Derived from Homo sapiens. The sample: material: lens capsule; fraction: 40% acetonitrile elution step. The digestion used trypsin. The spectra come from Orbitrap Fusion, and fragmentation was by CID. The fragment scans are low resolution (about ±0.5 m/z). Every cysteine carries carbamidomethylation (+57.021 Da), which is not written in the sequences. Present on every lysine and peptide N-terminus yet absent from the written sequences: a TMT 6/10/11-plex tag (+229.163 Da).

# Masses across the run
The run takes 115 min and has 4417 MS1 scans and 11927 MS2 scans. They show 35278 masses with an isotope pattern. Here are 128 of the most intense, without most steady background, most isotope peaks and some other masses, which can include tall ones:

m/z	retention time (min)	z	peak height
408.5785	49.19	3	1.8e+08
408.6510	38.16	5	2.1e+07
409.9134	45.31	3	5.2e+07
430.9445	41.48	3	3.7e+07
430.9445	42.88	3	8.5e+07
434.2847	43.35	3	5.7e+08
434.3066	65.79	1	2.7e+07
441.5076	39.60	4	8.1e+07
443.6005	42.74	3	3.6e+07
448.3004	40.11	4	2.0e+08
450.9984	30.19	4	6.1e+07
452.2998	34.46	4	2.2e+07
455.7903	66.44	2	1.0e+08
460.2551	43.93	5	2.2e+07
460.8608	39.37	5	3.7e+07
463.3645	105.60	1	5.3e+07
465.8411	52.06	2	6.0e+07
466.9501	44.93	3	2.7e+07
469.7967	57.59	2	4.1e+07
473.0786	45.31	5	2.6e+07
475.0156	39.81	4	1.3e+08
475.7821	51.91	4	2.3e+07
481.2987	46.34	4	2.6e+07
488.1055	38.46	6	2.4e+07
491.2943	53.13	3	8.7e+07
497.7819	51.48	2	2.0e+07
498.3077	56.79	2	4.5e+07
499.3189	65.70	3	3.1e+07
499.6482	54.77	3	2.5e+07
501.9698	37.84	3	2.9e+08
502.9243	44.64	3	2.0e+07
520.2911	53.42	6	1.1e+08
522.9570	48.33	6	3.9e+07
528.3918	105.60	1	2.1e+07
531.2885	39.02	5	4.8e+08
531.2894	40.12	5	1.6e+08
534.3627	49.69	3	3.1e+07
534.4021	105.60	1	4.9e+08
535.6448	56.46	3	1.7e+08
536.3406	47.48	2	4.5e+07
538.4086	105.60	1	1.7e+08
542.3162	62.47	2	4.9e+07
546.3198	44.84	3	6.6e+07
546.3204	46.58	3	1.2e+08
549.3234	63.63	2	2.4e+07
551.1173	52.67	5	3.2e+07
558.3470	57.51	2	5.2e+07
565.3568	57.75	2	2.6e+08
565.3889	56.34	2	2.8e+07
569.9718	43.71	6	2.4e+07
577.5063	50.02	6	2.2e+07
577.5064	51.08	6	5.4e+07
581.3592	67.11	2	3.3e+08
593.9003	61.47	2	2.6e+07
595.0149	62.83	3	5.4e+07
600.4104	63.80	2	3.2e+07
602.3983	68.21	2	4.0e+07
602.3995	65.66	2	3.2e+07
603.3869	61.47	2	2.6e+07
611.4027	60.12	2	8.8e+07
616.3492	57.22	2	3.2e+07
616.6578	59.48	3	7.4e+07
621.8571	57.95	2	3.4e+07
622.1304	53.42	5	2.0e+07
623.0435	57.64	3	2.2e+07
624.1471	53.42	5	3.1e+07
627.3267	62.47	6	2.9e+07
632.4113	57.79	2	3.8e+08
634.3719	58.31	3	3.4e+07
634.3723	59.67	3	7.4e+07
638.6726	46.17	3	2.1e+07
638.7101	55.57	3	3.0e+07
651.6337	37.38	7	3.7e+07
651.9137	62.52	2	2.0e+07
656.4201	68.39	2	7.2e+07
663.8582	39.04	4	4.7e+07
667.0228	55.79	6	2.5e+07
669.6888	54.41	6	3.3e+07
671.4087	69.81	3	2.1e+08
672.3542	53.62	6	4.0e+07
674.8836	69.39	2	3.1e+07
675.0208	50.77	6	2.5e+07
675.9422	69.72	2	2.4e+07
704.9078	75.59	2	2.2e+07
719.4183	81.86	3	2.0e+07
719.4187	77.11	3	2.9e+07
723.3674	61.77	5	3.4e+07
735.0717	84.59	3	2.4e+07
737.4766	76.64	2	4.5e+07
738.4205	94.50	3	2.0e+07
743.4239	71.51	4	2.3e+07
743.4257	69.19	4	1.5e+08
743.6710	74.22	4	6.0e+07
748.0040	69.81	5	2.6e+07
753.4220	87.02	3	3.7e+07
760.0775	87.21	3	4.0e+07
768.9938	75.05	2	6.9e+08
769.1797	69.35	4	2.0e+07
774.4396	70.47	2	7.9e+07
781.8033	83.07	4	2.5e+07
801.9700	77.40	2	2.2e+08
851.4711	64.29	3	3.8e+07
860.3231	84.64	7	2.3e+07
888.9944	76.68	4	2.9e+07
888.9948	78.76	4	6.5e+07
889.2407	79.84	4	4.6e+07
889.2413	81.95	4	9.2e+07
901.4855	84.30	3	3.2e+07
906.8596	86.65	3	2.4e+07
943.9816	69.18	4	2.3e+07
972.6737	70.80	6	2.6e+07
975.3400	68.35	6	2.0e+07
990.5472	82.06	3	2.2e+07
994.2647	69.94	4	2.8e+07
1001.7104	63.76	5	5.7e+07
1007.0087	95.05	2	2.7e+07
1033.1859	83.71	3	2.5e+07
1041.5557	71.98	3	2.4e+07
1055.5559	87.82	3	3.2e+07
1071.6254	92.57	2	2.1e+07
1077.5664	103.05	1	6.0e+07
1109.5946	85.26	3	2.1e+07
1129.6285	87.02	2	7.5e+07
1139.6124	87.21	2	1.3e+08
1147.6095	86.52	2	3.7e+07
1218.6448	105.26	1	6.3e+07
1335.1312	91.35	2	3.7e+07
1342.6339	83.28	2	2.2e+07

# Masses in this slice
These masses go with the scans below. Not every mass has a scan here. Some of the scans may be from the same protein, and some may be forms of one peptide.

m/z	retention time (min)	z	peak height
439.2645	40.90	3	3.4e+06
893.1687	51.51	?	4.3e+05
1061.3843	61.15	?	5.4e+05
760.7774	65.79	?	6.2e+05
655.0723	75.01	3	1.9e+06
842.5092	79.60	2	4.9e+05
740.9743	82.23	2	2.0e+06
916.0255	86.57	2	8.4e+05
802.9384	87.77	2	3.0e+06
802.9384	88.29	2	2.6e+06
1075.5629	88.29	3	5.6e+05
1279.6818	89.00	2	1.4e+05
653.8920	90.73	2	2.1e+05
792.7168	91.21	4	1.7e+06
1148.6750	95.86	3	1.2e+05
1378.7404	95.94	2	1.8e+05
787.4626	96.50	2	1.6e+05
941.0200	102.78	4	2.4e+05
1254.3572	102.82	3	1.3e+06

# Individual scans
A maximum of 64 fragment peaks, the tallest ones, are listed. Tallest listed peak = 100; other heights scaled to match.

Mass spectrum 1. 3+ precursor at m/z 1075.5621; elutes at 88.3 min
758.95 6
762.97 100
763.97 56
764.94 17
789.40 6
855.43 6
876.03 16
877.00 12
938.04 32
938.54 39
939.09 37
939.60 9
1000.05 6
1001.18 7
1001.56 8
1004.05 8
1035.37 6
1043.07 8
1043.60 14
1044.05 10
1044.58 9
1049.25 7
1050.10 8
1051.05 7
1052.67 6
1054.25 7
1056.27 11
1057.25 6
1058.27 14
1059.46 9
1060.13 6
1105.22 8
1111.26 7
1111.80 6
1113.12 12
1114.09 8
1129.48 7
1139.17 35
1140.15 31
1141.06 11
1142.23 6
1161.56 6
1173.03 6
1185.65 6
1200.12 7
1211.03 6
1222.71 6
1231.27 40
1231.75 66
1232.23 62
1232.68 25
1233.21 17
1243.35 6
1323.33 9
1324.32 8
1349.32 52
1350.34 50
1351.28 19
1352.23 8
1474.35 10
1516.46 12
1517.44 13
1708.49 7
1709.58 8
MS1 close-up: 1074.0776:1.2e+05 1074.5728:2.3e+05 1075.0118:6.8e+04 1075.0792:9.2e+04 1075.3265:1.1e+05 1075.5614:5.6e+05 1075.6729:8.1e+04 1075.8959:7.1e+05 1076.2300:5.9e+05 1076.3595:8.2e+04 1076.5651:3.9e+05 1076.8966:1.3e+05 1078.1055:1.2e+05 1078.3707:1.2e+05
Peak assignments:
y6	762.97
y7 +I	876.03
y9 +TQ	1105.22
y13	1516.46
y16^2 +PMM	938.54
y18^2 +PI	1043.60
y20^2 +TA	1129.48
b8	1139.17
b10 +PI	1349.32
b13 +PMM	1708.49
b17^2	1060.13
b20^2 +TQI	1231.75
b7-H2O	1050.10
y6 iso1	763.97
y7 iso1	877.00
b8 iso1	1140.15
b10 iso1	1350.34
b13 iso1	1709.58
Proposed peptide: SYWLSTTAPIPMMPVSQTQIPQYISR, 90%
Protein: Collagen alpha-6(IV) chain (COL4A6, Q14031)

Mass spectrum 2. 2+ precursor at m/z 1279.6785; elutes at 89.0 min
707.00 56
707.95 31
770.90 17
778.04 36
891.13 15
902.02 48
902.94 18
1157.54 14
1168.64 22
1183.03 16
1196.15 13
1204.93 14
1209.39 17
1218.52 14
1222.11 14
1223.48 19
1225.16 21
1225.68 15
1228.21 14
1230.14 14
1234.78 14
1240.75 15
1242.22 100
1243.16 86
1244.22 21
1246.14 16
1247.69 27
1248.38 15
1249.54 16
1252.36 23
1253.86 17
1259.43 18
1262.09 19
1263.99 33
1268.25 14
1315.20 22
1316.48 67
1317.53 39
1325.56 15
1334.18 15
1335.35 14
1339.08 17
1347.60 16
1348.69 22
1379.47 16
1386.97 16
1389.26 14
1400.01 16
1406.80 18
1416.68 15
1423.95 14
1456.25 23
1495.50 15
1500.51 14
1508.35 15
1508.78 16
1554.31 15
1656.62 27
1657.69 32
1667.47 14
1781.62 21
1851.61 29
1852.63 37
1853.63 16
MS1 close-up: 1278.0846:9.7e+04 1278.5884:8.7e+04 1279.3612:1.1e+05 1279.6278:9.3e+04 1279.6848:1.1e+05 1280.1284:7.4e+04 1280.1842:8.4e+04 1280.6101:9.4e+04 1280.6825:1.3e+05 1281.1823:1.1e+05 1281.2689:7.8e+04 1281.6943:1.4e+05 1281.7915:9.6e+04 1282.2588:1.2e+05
Peak assignments:
y4	707.00
y5 +A	778.04
y6 +L	891.13
y10	1316.48
y14	1656.62
b5	902.02
b9	1242.22
b12 +AQL	1554.31
b13 +L	1667.47
b15 +LA	1851.61
y4 iso1	707.95
b5 iso1	902.94
b9 iso1	1243.16
y10 iso1	1317.53
y14 iso1	1657.69
b15 iso1	1852.63
Proposed peptide: AFCYMPAGDAQLLLAPSFK, 85%
Protein: Leucine-rich repeat LGI family member 3 (LGI3, Q8N145)

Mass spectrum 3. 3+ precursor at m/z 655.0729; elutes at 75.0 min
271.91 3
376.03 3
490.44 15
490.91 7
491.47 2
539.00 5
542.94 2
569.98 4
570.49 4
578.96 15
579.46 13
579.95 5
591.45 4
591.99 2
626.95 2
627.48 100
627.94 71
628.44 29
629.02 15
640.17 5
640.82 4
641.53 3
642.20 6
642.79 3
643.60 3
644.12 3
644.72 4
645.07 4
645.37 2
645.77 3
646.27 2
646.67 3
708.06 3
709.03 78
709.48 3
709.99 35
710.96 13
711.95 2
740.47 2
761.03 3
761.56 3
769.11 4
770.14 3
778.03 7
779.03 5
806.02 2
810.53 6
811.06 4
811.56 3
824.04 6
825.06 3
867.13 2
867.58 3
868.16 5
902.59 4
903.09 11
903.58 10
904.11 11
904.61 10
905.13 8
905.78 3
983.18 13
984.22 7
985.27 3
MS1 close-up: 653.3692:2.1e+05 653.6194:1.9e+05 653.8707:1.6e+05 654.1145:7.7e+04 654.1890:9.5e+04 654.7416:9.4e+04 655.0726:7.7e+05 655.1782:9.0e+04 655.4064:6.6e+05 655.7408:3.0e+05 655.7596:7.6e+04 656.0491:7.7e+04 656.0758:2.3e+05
Peak assignments:
y1 +K	376.03
y2 +Y	539.00
y4 +GL	709.03
y5 +D	824.04
y6^2 +R	490.44
b3 +LVT	542.94
b5 +LL	769.11
b6 +V	868.16
b7 +D	983.18
b9^2 +RD	627.48
y5 iso1	825.06
b7 iso1	984.22
Proposed peptide: LVTLLVDRDGLYK, 98%
Protein: UPF0450 protein C17orf58 (C17orf58, Q2M2W7)

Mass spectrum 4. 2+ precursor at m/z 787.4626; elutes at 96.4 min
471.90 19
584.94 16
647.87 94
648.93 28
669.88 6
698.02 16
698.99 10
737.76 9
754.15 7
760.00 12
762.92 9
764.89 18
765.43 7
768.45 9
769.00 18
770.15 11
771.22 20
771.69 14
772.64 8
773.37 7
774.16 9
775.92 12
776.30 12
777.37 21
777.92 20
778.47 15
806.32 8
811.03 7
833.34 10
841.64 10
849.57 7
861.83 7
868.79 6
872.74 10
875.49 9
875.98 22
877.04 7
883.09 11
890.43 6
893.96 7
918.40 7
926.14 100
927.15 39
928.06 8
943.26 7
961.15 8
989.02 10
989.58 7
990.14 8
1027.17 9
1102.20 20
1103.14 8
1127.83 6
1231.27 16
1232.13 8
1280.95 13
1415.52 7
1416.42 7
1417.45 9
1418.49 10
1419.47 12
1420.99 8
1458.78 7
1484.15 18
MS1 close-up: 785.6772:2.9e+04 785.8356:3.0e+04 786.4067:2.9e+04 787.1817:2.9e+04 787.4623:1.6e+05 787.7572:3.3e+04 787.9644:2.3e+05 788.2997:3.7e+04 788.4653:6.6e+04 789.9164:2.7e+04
Peak assignments:
y5	647.87
y6 +D	762.92
y7 +L	875.98
y9 +LL	1102.20
y10 +E	1231.27
b2 +LE	471.90
b3 +L	584.94
b4 +L	698.02
b6 +LD	926.14
b7 +T	1027.17
y5 iso1	648.93
y7 iso1	877.04
b6 iso1	927.15
y9 iso1	1103.14
y10 iso1	1232.13
Proposed peptide: LELLLDTWVSR, 95%
Protein: Beta-1,3-N-acetylglucosaminyltransferase manic fringe (MFNG, O00587)

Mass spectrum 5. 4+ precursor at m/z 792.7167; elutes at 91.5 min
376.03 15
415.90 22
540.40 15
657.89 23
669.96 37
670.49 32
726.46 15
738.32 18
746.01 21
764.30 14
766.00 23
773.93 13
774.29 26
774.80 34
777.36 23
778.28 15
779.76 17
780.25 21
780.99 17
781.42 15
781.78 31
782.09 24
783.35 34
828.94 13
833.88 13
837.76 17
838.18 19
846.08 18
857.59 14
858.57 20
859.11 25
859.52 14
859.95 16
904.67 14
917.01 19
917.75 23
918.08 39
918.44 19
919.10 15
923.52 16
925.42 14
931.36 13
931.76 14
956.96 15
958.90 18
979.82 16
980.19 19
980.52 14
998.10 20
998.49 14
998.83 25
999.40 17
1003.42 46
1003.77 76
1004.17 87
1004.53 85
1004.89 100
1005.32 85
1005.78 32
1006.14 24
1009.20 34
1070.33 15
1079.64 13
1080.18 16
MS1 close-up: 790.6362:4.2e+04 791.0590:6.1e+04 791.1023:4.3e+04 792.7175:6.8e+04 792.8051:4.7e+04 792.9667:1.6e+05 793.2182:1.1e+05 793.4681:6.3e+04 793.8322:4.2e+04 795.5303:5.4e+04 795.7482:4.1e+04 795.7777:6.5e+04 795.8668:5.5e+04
Peak assignments:
y1 +K	376.03
y4 +YLK	1009.20
y9^2	904.67
y11^2 +SL	1004.89
y11^3	670.49
y17^3	918.08
b2 +AD	415.90
b4 +LE	657.89
b6 +MQ	917.01
b11^2	858.57
b12^2 +E	923.52
Proposed peptide: ADLEMQIESLKEELAYLKK, 90%
Protein: Keratin, type I cytoskeletal 14 (KRT14, P02533) (or a close relative), a common contaminant

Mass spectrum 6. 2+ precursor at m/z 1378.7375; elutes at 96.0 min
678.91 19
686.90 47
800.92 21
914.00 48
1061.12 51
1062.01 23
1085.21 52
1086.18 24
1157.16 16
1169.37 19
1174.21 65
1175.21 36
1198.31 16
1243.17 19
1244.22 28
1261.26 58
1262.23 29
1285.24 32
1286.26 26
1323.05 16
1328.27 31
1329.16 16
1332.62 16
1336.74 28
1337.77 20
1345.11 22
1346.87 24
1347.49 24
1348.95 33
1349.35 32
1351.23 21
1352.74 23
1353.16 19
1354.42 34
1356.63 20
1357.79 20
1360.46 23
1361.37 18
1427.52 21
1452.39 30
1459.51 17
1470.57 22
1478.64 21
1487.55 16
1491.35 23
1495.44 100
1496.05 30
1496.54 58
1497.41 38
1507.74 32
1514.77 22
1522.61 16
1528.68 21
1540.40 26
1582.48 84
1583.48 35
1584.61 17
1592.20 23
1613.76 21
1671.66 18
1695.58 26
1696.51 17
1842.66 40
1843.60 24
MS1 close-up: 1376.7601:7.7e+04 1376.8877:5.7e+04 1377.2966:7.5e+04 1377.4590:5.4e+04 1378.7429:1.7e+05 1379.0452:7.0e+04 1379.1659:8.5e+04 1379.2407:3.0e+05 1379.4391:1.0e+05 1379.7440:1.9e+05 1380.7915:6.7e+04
Peak assignments:
y4	678.91
y8	1085.21
y9 +I	1198.31
y10 +S	1285.24
y12 +PL	1495.44
y13 +S	1582.48
y14 +L	1695.58
y15 +F	1842.66
b4	686.90
b5 +N	800.92
b6 +I	914.00
b7 +F	1061.12
b8 +L	1174.21
b9 +S	1261.26
b13	1671.66
b8-NH3	1157.16
b9-H2O	1243.17
b9-NH3	1244.22
b12-H2O	1540.40
b7 iso1	1062.01
y8 iso1	1086.18
b8 iso1	1175.21
b9 iso1	1262.23
y10 iso1	1286.26
y13 iso1	1583.48
y14 iso1	1696.51
y15 iso1	1843.60
Proposed peptide: NNNDNIFLSPLSISTAFAMTK, 99%
Protein: Antithrombin-III (SERPINC1, P41361, Bos taurus), a common contaminant

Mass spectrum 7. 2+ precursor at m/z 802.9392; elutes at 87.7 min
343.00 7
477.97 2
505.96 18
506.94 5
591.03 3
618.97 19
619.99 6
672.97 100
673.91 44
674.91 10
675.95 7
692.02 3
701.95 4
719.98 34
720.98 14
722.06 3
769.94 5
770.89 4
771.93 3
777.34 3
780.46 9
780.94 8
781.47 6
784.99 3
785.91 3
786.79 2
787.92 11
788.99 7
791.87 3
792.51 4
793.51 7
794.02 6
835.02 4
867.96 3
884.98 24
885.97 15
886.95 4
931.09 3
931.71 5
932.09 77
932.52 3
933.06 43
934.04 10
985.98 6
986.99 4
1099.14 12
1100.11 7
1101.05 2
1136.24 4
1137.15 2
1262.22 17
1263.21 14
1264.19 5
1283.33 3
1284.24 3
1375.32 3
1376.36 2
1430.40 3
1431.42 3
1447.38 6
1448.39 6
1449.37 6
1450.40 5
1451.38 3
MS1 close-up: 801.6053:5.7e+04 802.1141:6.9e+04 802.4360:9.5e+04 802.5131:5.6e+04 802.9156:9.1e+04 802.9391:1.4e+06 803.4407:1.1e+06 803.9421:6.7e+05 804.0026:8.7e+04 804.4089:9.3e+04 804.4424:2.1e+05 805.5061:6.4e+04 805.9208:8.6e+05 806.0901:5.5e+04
Peak assignments:
y5	672.97
y6 +D	787.92
y7 +P	884.98
y8 +T	985.98
y9 +L	1099.14
y10 +Y	1262.22
b1 +L	343.00
b2 +Y	505.96
b3 +L	618.97
b4 +T	719.98
b6 +PD	932.09
b8 +GF	1136.24
b9 +F	1283.33
b10 +F	1430.40
y6-H2O	769.94
y7-NH3	867.96
b4-H2O	701.95
a2	477.97
a3	591.03
a4	692.02
precursor-H2O^2	793.51
b2 iso1	506.94
b3 iso1	619.99
y5 iso1	673.91
b4 iso1	720.98
y7 iso1	885.97
y8 iso1	986.99
y9 iso1	1100.11
b8 iso1	1137.15
y10 iso1	1263.21
b9 iso1	1284.24
b10 iso1	1431.42
Proposed peptide: LYLTPDGFFFR, 99%
Protein: UPF0450 protein C17orf58 (C17orf58, Q2M2W7)

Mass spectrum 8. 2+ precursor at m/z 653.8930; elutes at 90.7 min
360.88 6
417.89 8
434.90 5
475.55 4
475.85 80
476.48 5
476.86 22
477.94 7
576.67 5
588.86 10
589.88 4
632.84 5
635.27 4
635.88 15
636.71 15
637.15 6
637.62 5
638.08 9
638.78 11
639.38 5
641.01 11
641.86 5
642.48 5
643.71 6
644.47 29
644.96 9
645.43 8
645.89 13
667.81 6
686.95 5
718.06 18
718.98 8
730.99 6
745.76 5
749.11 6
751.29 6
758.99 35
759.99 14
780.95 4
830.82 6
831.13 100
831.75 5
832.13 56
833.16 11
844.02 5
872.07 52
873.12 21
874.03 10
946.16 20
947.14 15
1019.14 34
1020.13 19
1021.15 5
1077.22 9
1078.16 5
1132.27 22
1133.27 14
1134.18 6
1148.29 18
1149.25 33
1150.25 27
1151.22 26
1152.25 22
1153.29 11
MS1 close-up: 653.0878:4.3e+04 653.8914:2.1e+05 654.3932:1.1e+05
Peak assignments:
y3 +FLR	434.90
y6 +GLL	718.06
y7 +L	831.13
y8 +D	946.16
b1 +M	360.88
b2 +D	475.85
b3 +L	588.86
b4 +G	645.89
b5 +L	758.99
b6 +L	872.07
b7 +F	1019.14
b8 +L	1132.27
y3-NH3	417.89
precursor-H2O^2	644.47
b3 iso1	589.88
y6 iso1	718.98
b5 iso1	759.99
b6 iso1	873.12
y8 iso1	947.14
b7 iso1	1020.13
b8 iso1	1133.27
Proposed peptide: MDLGLLFLR, 98%
Protein: Semaphorin-3E (SEMA3E, O15041)

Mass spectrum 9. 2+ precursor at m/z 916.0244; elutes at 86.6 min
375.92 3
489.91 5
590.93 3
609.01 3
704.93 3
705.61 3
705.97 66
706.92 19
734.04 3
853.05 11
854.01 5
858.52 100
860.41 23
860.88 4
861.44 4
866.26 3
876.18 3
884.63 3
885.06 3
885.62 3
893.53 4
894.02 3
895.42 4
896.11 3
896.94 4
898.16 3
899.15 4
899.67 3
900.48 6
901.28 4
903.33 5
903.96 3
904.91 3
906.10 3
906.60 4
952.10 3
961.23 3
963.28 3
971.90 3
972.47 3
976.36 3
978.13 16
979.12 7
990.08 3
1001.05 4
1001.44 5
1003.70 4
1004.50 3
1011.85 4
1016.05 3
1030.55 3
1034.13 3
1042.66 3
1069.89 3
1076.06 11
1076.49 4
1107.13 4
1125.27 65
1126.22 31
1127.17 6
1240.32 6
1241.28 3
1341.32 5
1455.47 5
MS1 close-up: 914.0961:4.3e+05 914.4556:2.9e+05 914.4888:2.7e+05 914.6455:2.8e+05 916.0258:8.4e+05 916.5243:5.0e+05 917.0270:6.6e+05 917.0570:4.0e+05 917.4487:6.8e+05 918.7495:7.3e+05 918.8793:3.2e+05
Peak assignments:
y1 +K	375.92
y5	734.04
y7 +PF	978.13
y8 +F	1125.27
y9 +N(deam)	1240.32
y10 +T	1341.32
b2 +FL	489.91
b3 +T	590.93
b4 +N(deam)	705.97
b5 +F	853.05
b11	1455.47
y7-NH3	961.23
b4 iso1	706.92
b5 iso1	854.01
y7 iso1	979.12
y8 iso1	1126.22
y9 iso1	1241.28
Proposed peptide: FLTN(deam)FPFSTAVK, 85%
Protein: Inactive serine protease 35 (PRSS35, Q8N3Z0)

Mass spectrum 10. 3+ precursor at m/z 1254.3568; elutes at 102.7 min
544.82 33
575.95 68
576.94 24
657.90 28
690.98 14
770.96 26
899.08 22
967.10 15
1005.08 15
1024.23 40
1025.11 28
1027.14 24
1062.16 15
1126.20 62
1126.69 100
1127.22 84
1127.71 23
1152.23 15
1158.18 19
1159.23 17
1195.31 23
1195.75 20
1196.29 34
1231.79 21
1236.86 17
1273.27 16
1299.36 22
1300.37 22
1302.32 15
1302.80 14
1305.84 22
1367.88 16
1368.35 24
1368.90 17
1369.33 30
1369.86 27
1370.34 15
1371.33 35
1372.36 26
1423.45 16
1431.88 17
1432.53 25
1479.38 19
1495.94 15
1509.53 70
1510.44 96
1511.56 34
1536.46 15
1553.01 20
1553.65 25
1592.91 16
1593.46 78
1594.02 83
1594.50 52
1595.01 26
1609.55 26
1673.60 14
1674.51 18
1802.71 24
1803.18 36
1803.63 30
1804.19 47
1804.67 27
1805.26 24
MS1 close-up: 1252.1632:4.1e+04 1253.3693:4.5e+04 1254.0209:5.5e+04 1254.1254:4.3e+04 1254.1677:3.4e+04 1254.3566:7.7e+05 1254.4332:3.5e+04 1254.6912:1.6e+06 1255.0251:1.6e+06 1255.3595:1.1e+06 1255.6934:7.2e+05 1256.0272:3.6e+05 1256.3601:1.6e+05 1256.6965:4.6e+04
Peak assignments:
y3 +SLK	575.95
y4 +D	690.98
y6 +YI	967.10
y7 +G	1024.23
y8 +Q	1152.23
y9 +F	1299.36
y11 +PI	1509.53
y19^2	1195.31
y21^2 +NV	1302.32
y22^2 +M	1367.88
y23^2 +Q	1431.88
y24^2 +Q	1495.94
y27^2 +ELL	1673.60
b2 +WE	544.82
b3 +L	657.90
b4 +L	770.96
b5 +Q	899.08
b6 +Q	1027.14
b7 +M	1158.18
b9 +NV	1371.33
b15^2	1005.08
b16^2 +L	1062.16
b17^2 +E	1126.69
b19^2 +PI	1231.79
b21^2 +FQ	1369.33
b23^2 +GY	1479.38
b25^2 +ID	1593.46
y3 iso1	576.94
y7 iso1	1025.11
b7 iso1	1159.23
y9 iso1	1300.37
b9 iso1	1372.36
Proposed peptide: WELLQQMNVGTRPINLEPIFQGYIDSLK, 99%
Protein: Keratin, type II cytoskeletal 2 epidermal (KRT2, P35908) (or a close relative), a common contaminant

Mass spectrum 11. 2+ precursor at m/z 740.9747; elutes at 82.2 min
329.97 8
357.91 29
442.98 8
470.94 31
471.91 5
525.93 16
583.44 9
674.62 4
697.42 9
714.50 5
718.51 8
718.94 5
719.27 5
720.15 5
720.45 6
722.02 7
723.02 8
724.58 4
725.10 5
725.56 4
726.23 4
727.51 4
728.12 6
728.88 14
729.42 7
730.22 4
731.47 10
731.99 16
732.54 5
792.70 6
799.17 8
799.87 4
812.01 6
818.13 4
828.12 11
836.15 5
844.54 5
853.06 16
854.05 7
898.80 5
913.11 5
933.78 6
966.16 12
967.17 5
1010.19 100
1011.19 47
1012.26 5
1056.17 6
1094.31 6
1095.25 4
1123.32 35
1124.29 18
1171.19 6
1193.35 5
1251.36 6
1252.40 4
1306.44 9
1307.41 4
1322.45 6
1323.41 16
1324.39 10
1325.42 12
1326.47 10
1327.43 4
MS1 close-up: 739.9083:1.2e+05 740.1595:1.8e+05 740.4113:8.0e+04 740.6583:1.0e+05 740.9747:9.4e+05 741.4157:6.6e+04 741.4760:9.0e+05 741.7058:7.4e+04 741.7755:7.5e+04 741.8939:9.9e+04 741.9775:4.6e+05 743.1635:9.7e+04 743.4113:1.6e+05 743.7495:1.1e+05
Peak assignments:
y8	913.11
y9 +P	1010.19
y10 +L	1123.32
b1 +Q	357.91
b2 +L	470.94
b6	853.06
b7 +L	966.16
b8 +Q	1094.31
b9 +V	1193.35
b10 +L	1306.44
b5-H2O	722.02
b6-NH3	836.15
a1	329.97
a2	442.98
precursor-H2O^2	731.47
b2 iso1	471.91
b6 iso1	854.05
b7 iso1	967.17
y9 iso1	1011.19
b8 iso1	1095.25
y10 iso1	1124.29
b10 iso1	1307.41
Proposed peptide: QLPTALLQVLR, 95%
Protein: UPF0450 protein C17orf58 (C17orf58, Q2M2W7)

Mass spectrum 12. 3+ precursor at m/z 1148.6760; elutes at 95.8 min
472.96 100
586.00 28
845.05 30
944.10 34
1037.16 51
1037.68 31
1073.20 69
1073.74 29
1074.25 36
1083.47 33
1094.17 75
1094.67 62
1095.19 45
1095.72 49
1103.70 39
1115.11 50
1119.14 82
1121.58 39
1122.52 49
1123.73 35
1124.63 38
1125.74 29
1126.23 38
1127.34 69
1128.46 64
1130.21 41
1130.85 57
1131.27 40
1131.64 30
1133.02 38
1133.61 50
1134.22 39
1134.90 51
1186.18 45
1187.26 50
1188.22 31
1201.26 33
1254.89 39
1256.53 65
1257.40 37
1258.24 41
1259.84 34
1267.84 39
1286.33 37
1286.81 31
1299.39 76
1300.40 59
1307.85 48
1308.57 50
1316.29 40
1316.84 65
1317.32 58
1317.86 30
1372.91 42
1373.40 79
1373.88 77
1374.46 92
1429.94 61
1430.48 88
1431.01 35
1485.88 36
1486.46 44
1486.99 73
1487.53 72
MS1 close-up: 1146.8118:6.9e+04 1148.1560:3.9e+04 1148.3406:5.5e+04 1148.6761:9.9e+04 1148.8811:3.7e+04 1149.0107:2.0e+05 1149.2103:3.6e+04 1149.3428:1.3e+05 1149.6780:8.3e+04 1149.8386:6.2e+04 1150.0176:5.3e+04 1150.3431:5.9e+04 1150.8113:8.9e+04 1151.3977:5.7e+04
Peak assignments:
y2 +PK	472.96
y3 +L	586.00
y9	1256.53
y15^2	1073.20
b6	845.05
b10	1299.39
b15^2	1037.16
b16^2 +D	1094.67
b18^2 +IT	1201.26
b20^2 +MV	1316.84
b21^2 +L	1373.40
b22^2 +I	1429.94
y11 or b23^2	1486.46
y9 iso1	1257.40
b10 iso1	1300.40
Proposed peptide: VAESTQVLELPFKGDDITMVLILPK, 99%
Protein: Antithrombin-III (SERPINC1, P41361, Bos taurus), a common contaminant

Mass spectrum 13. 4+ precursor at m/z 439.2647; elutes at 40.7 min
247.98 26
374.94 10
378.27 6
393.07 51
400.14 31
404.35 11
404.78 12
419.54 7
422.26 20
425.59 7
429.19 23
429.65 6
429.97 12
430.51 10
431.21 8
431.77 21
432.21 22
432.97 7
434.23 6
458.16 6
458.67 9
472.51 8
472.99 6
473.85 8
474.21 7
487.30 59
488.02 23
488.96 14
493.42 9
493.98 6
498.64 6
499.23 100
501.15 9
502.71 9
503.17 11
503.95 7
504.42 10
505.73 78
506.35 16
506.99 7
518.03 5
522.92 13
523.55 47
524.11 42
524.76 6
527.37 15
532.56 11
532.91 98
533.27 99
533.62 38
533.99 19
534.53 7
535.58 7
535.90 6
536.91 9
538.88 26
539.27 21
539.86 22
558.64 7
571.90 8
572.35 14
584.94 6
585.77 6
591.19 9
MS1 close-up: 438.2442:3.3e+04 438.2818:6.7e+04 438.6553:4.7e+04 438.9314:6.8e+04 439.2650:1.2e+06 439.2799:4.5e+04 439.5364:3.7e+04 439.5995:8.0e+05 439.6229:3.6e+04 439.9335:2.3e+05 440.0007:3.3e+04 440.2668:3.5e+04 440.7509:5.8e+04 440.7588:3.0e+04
Peak assignments: -
Proposed peptide: unidentified

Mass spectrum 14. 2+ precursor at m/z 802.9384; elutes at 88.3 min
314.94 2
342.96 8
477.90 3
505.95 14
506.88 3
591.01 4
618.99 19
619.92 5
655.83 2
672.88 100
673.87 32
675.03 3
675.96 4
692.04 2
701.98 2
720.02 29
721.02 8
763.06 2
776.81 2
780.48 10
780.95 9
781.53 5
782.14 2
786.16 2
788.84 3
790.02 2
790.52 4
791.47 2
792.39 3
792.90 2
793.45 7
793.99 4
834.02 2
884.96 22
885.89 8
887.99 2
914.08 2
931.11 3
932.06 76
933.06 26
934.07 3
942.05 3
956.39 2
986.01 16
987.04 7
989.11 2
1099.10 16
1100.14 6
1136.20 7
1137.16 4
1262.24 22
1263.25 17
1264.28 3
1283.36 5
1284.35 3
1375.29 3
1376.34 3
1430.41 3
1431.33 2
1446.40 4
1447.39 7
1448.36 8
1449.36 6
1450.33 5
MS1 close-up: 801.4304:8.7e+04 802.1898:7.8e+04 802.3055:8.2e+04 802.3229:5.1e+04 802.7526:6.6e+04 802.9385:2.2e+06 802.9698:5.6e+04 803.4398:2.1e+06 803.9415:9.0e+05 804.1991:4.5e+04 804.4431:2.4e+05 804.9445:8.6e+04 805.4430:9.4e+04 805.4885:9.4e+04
Same precursor as scan 7. Shared peaks include that scan's b8, b9, b10, y5, y7, y8, y9 and y10.
Peak assignments:
y5	672.88
y7 +PD	884.96
y8 +T	986.01
y9 +L	1099.10
y10 +Y	1262.24
b1 +L	342.96
b2 +Y	505.95
b3 +L	618.99
b4 +T	720.02
b6 +PD	932.06
b7 +G	989.11
b8 +F	1136.20
b9 +F	1283.36
b10 +F	1430.41
b4-H2O	701.98
b6-H2O	914.08
a1	314.94
a2	477.90
a3	591.01
a4	692.04
b2 iso1	506.88
b3 iso1	619.92
y5 iso1	673.87
b4 iso1	721.02
y7 iso1	885.89
b6 iso1	933.06
y8 iso1	987.04
y9 iso1	1100.14
b8 iso1	1137.16
y10 iso1	1263.25
b9 iso1	1284.35
b10 iso1	1431.33
Proposed peptide: LYLTPDGFFFR, 99%
Protein: UPF0450 protein C17orf58 (C17orf58, Q2M2W7)

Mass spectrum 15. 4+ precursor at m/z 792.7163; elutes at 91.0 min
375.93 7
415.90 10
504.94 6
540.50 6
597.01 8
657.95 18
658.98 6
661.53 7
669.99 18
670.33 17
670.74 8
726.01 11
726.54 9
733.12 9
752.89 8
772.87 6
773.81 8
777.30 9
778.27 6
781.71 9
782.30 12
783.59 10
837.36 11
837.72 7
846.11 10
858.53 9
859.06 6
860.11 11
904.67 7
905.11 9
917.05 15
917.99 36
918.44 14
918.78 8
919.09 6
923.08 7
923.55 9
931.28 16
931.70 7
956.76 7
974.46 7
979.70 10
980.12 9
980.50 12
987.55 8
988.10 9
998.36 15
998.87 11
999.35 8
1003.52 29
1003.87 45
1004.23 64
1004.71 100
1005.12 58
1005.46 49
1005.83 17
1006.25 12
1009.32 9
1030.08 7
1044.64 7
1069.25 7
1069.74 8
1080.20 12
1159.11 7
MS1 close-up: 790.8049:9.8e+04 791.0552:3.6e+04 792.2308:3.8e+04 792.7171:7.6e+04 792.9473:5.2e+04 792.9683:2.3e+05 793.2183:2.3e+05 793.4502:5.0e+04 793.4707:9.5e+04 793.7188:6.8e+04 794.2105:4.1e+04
The same precursor as scan 5. The peaks in common include that scan's b11^2, b12^2, y9^2, y11^2 and y17^3.
Peak assignments:
y8^2	726.54
y9^2 +K	905.11
y11^2 +SL	1004.71
y12^2 +E	1069.74
y15^3 +MQI	837.72
y17^3 +LE	918.44
y18^3 +D	956.76
b11^2	859.06
b12^2 +E	923.55
b13^2 +E	988.10
b14^2 +L	1044.64
b15^2 +A	1080.20
Proposed peptide: ADLEMQIESLKEELAYLKK, 99%
Protein: Keratin, type I cytoskeletal 14 (KRT14, P02533) (or a close relative), a common contaminant

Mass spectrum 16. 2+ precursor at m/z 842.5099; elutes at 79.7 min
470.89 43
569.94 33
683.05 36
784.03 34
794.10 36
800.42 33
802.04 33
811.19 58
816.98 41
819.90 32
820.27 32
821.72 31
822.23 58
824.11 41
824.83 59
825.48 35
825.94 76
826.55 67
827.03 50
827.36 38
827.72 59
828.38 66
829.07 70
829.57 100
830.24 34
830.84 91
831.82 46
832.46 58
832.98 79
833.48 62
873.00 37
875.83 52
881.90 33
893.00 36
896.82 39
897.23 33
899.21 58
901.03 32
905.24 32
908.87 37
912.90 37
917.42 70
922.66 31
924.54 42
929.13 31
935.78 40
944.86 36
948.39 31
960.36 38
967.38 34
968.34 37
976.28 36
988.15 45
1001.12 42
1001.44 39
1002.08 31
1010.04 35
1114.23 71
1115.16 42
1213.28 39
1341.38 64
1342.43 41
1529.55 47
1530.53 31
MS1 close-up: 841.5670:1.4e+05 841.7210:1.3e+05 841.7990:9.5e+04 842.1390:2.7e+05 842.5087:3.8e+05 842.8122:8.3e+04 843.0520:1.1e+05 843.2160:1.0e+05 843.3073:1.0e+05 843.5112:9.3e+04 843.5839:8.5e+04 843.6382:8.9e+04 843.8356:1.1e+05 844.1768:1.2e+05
Peak assignments:
y6	802.04
y7 +A	873.00
y8 +Q	1001.12
y9 +L	1114.23
y10 +V	1213.28
y11 +Q	1341.38
b2 +LQ	470.89
b3 +V	569.94
b4 +L	683.05
b5 +Q	811.19
precursor-H2O^2	833.48
y9 iso1	1115.16
y11 iso1	1342.43
Proposed peptide: LQVLQAQLTWVR, 95%
Protein: Macrophage receptor MARCO (MARCO, Q9UEW3)

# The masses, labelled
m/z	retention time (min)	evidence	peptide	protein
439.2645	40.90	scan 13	unknown	-
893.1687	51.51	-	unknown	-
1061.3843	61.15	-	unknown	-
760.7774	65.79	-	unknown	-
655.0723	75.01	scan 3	LVTLLVDRDGLYK	C17orf58
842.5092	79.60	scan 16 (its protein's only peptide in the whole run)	LQVLQAQLTWVR	MARCO (rests on one peptide)
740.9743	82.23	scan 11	QLPTALLQVLR	C17orf58
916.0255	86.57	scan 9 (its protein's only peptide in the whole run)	FLTN(deam)FPFSTAVK	PRSS35 (rests on one peptide)
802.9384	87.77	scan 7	LYLTPDGFFFR	C17orf58
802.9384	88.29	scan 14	LYLTPDGFFFR	C17orf58
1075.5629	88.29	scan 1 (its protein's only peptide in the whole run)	SYWLSTTAPIPMMPVSQTQIPQYISR	COL4A6 (rests on one peptide)
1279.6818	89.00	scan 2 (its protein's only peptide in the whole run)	AFCYMPAGDAQLLLAPSFK	LGI3 (rests on one peptide)
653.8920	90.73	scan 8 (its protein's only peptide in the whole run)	MDLGLLFLR	SEMA3E (rests on one peptide)
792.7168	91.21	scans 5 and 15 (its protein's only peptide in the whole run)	ADLEMQIESLKEELAYLKK	KRT14 (or a close relative), a contaminant (rests on one peptide)
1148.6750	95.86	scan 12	VAESTQVLELPFKGDDITMVLILPK	SERPINC1 of Bos taurus, a contaminant
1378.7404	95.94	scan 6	NNNDNIFLSPLSISTAFAMTK	SERPINC1 of Bos taurus, a contaminant
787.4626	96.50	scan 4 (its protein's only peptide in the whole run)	LELLLDTWVSR	MFNG (rests on one peptide)
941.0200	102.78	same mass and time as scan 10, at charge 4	WELLQQMNVGTRPINLEPIFQGYIDSLK	KRT2 (or a close relative), a contaminant
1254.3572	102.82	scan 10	WELLQQMNVGTRPINLEPIFQGYIDSLK	KRT2 (or a close relative), a contaminant

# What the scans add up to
- Scans 3, 7, 11 and 14: 3 peptides of UPF0450 protein C17orf58 (C17orf58, Q2M2W7). These scans cover residues 230-242, 246-256 and 292-302 of its 339 residues.
- Scans 6 and 12: 2 peptides of Antithrombin-III (SERPINC1, P41361, Bos taurus), a common contaminant. These scans cover residues 104-124 and 296-320 of its 465 residues.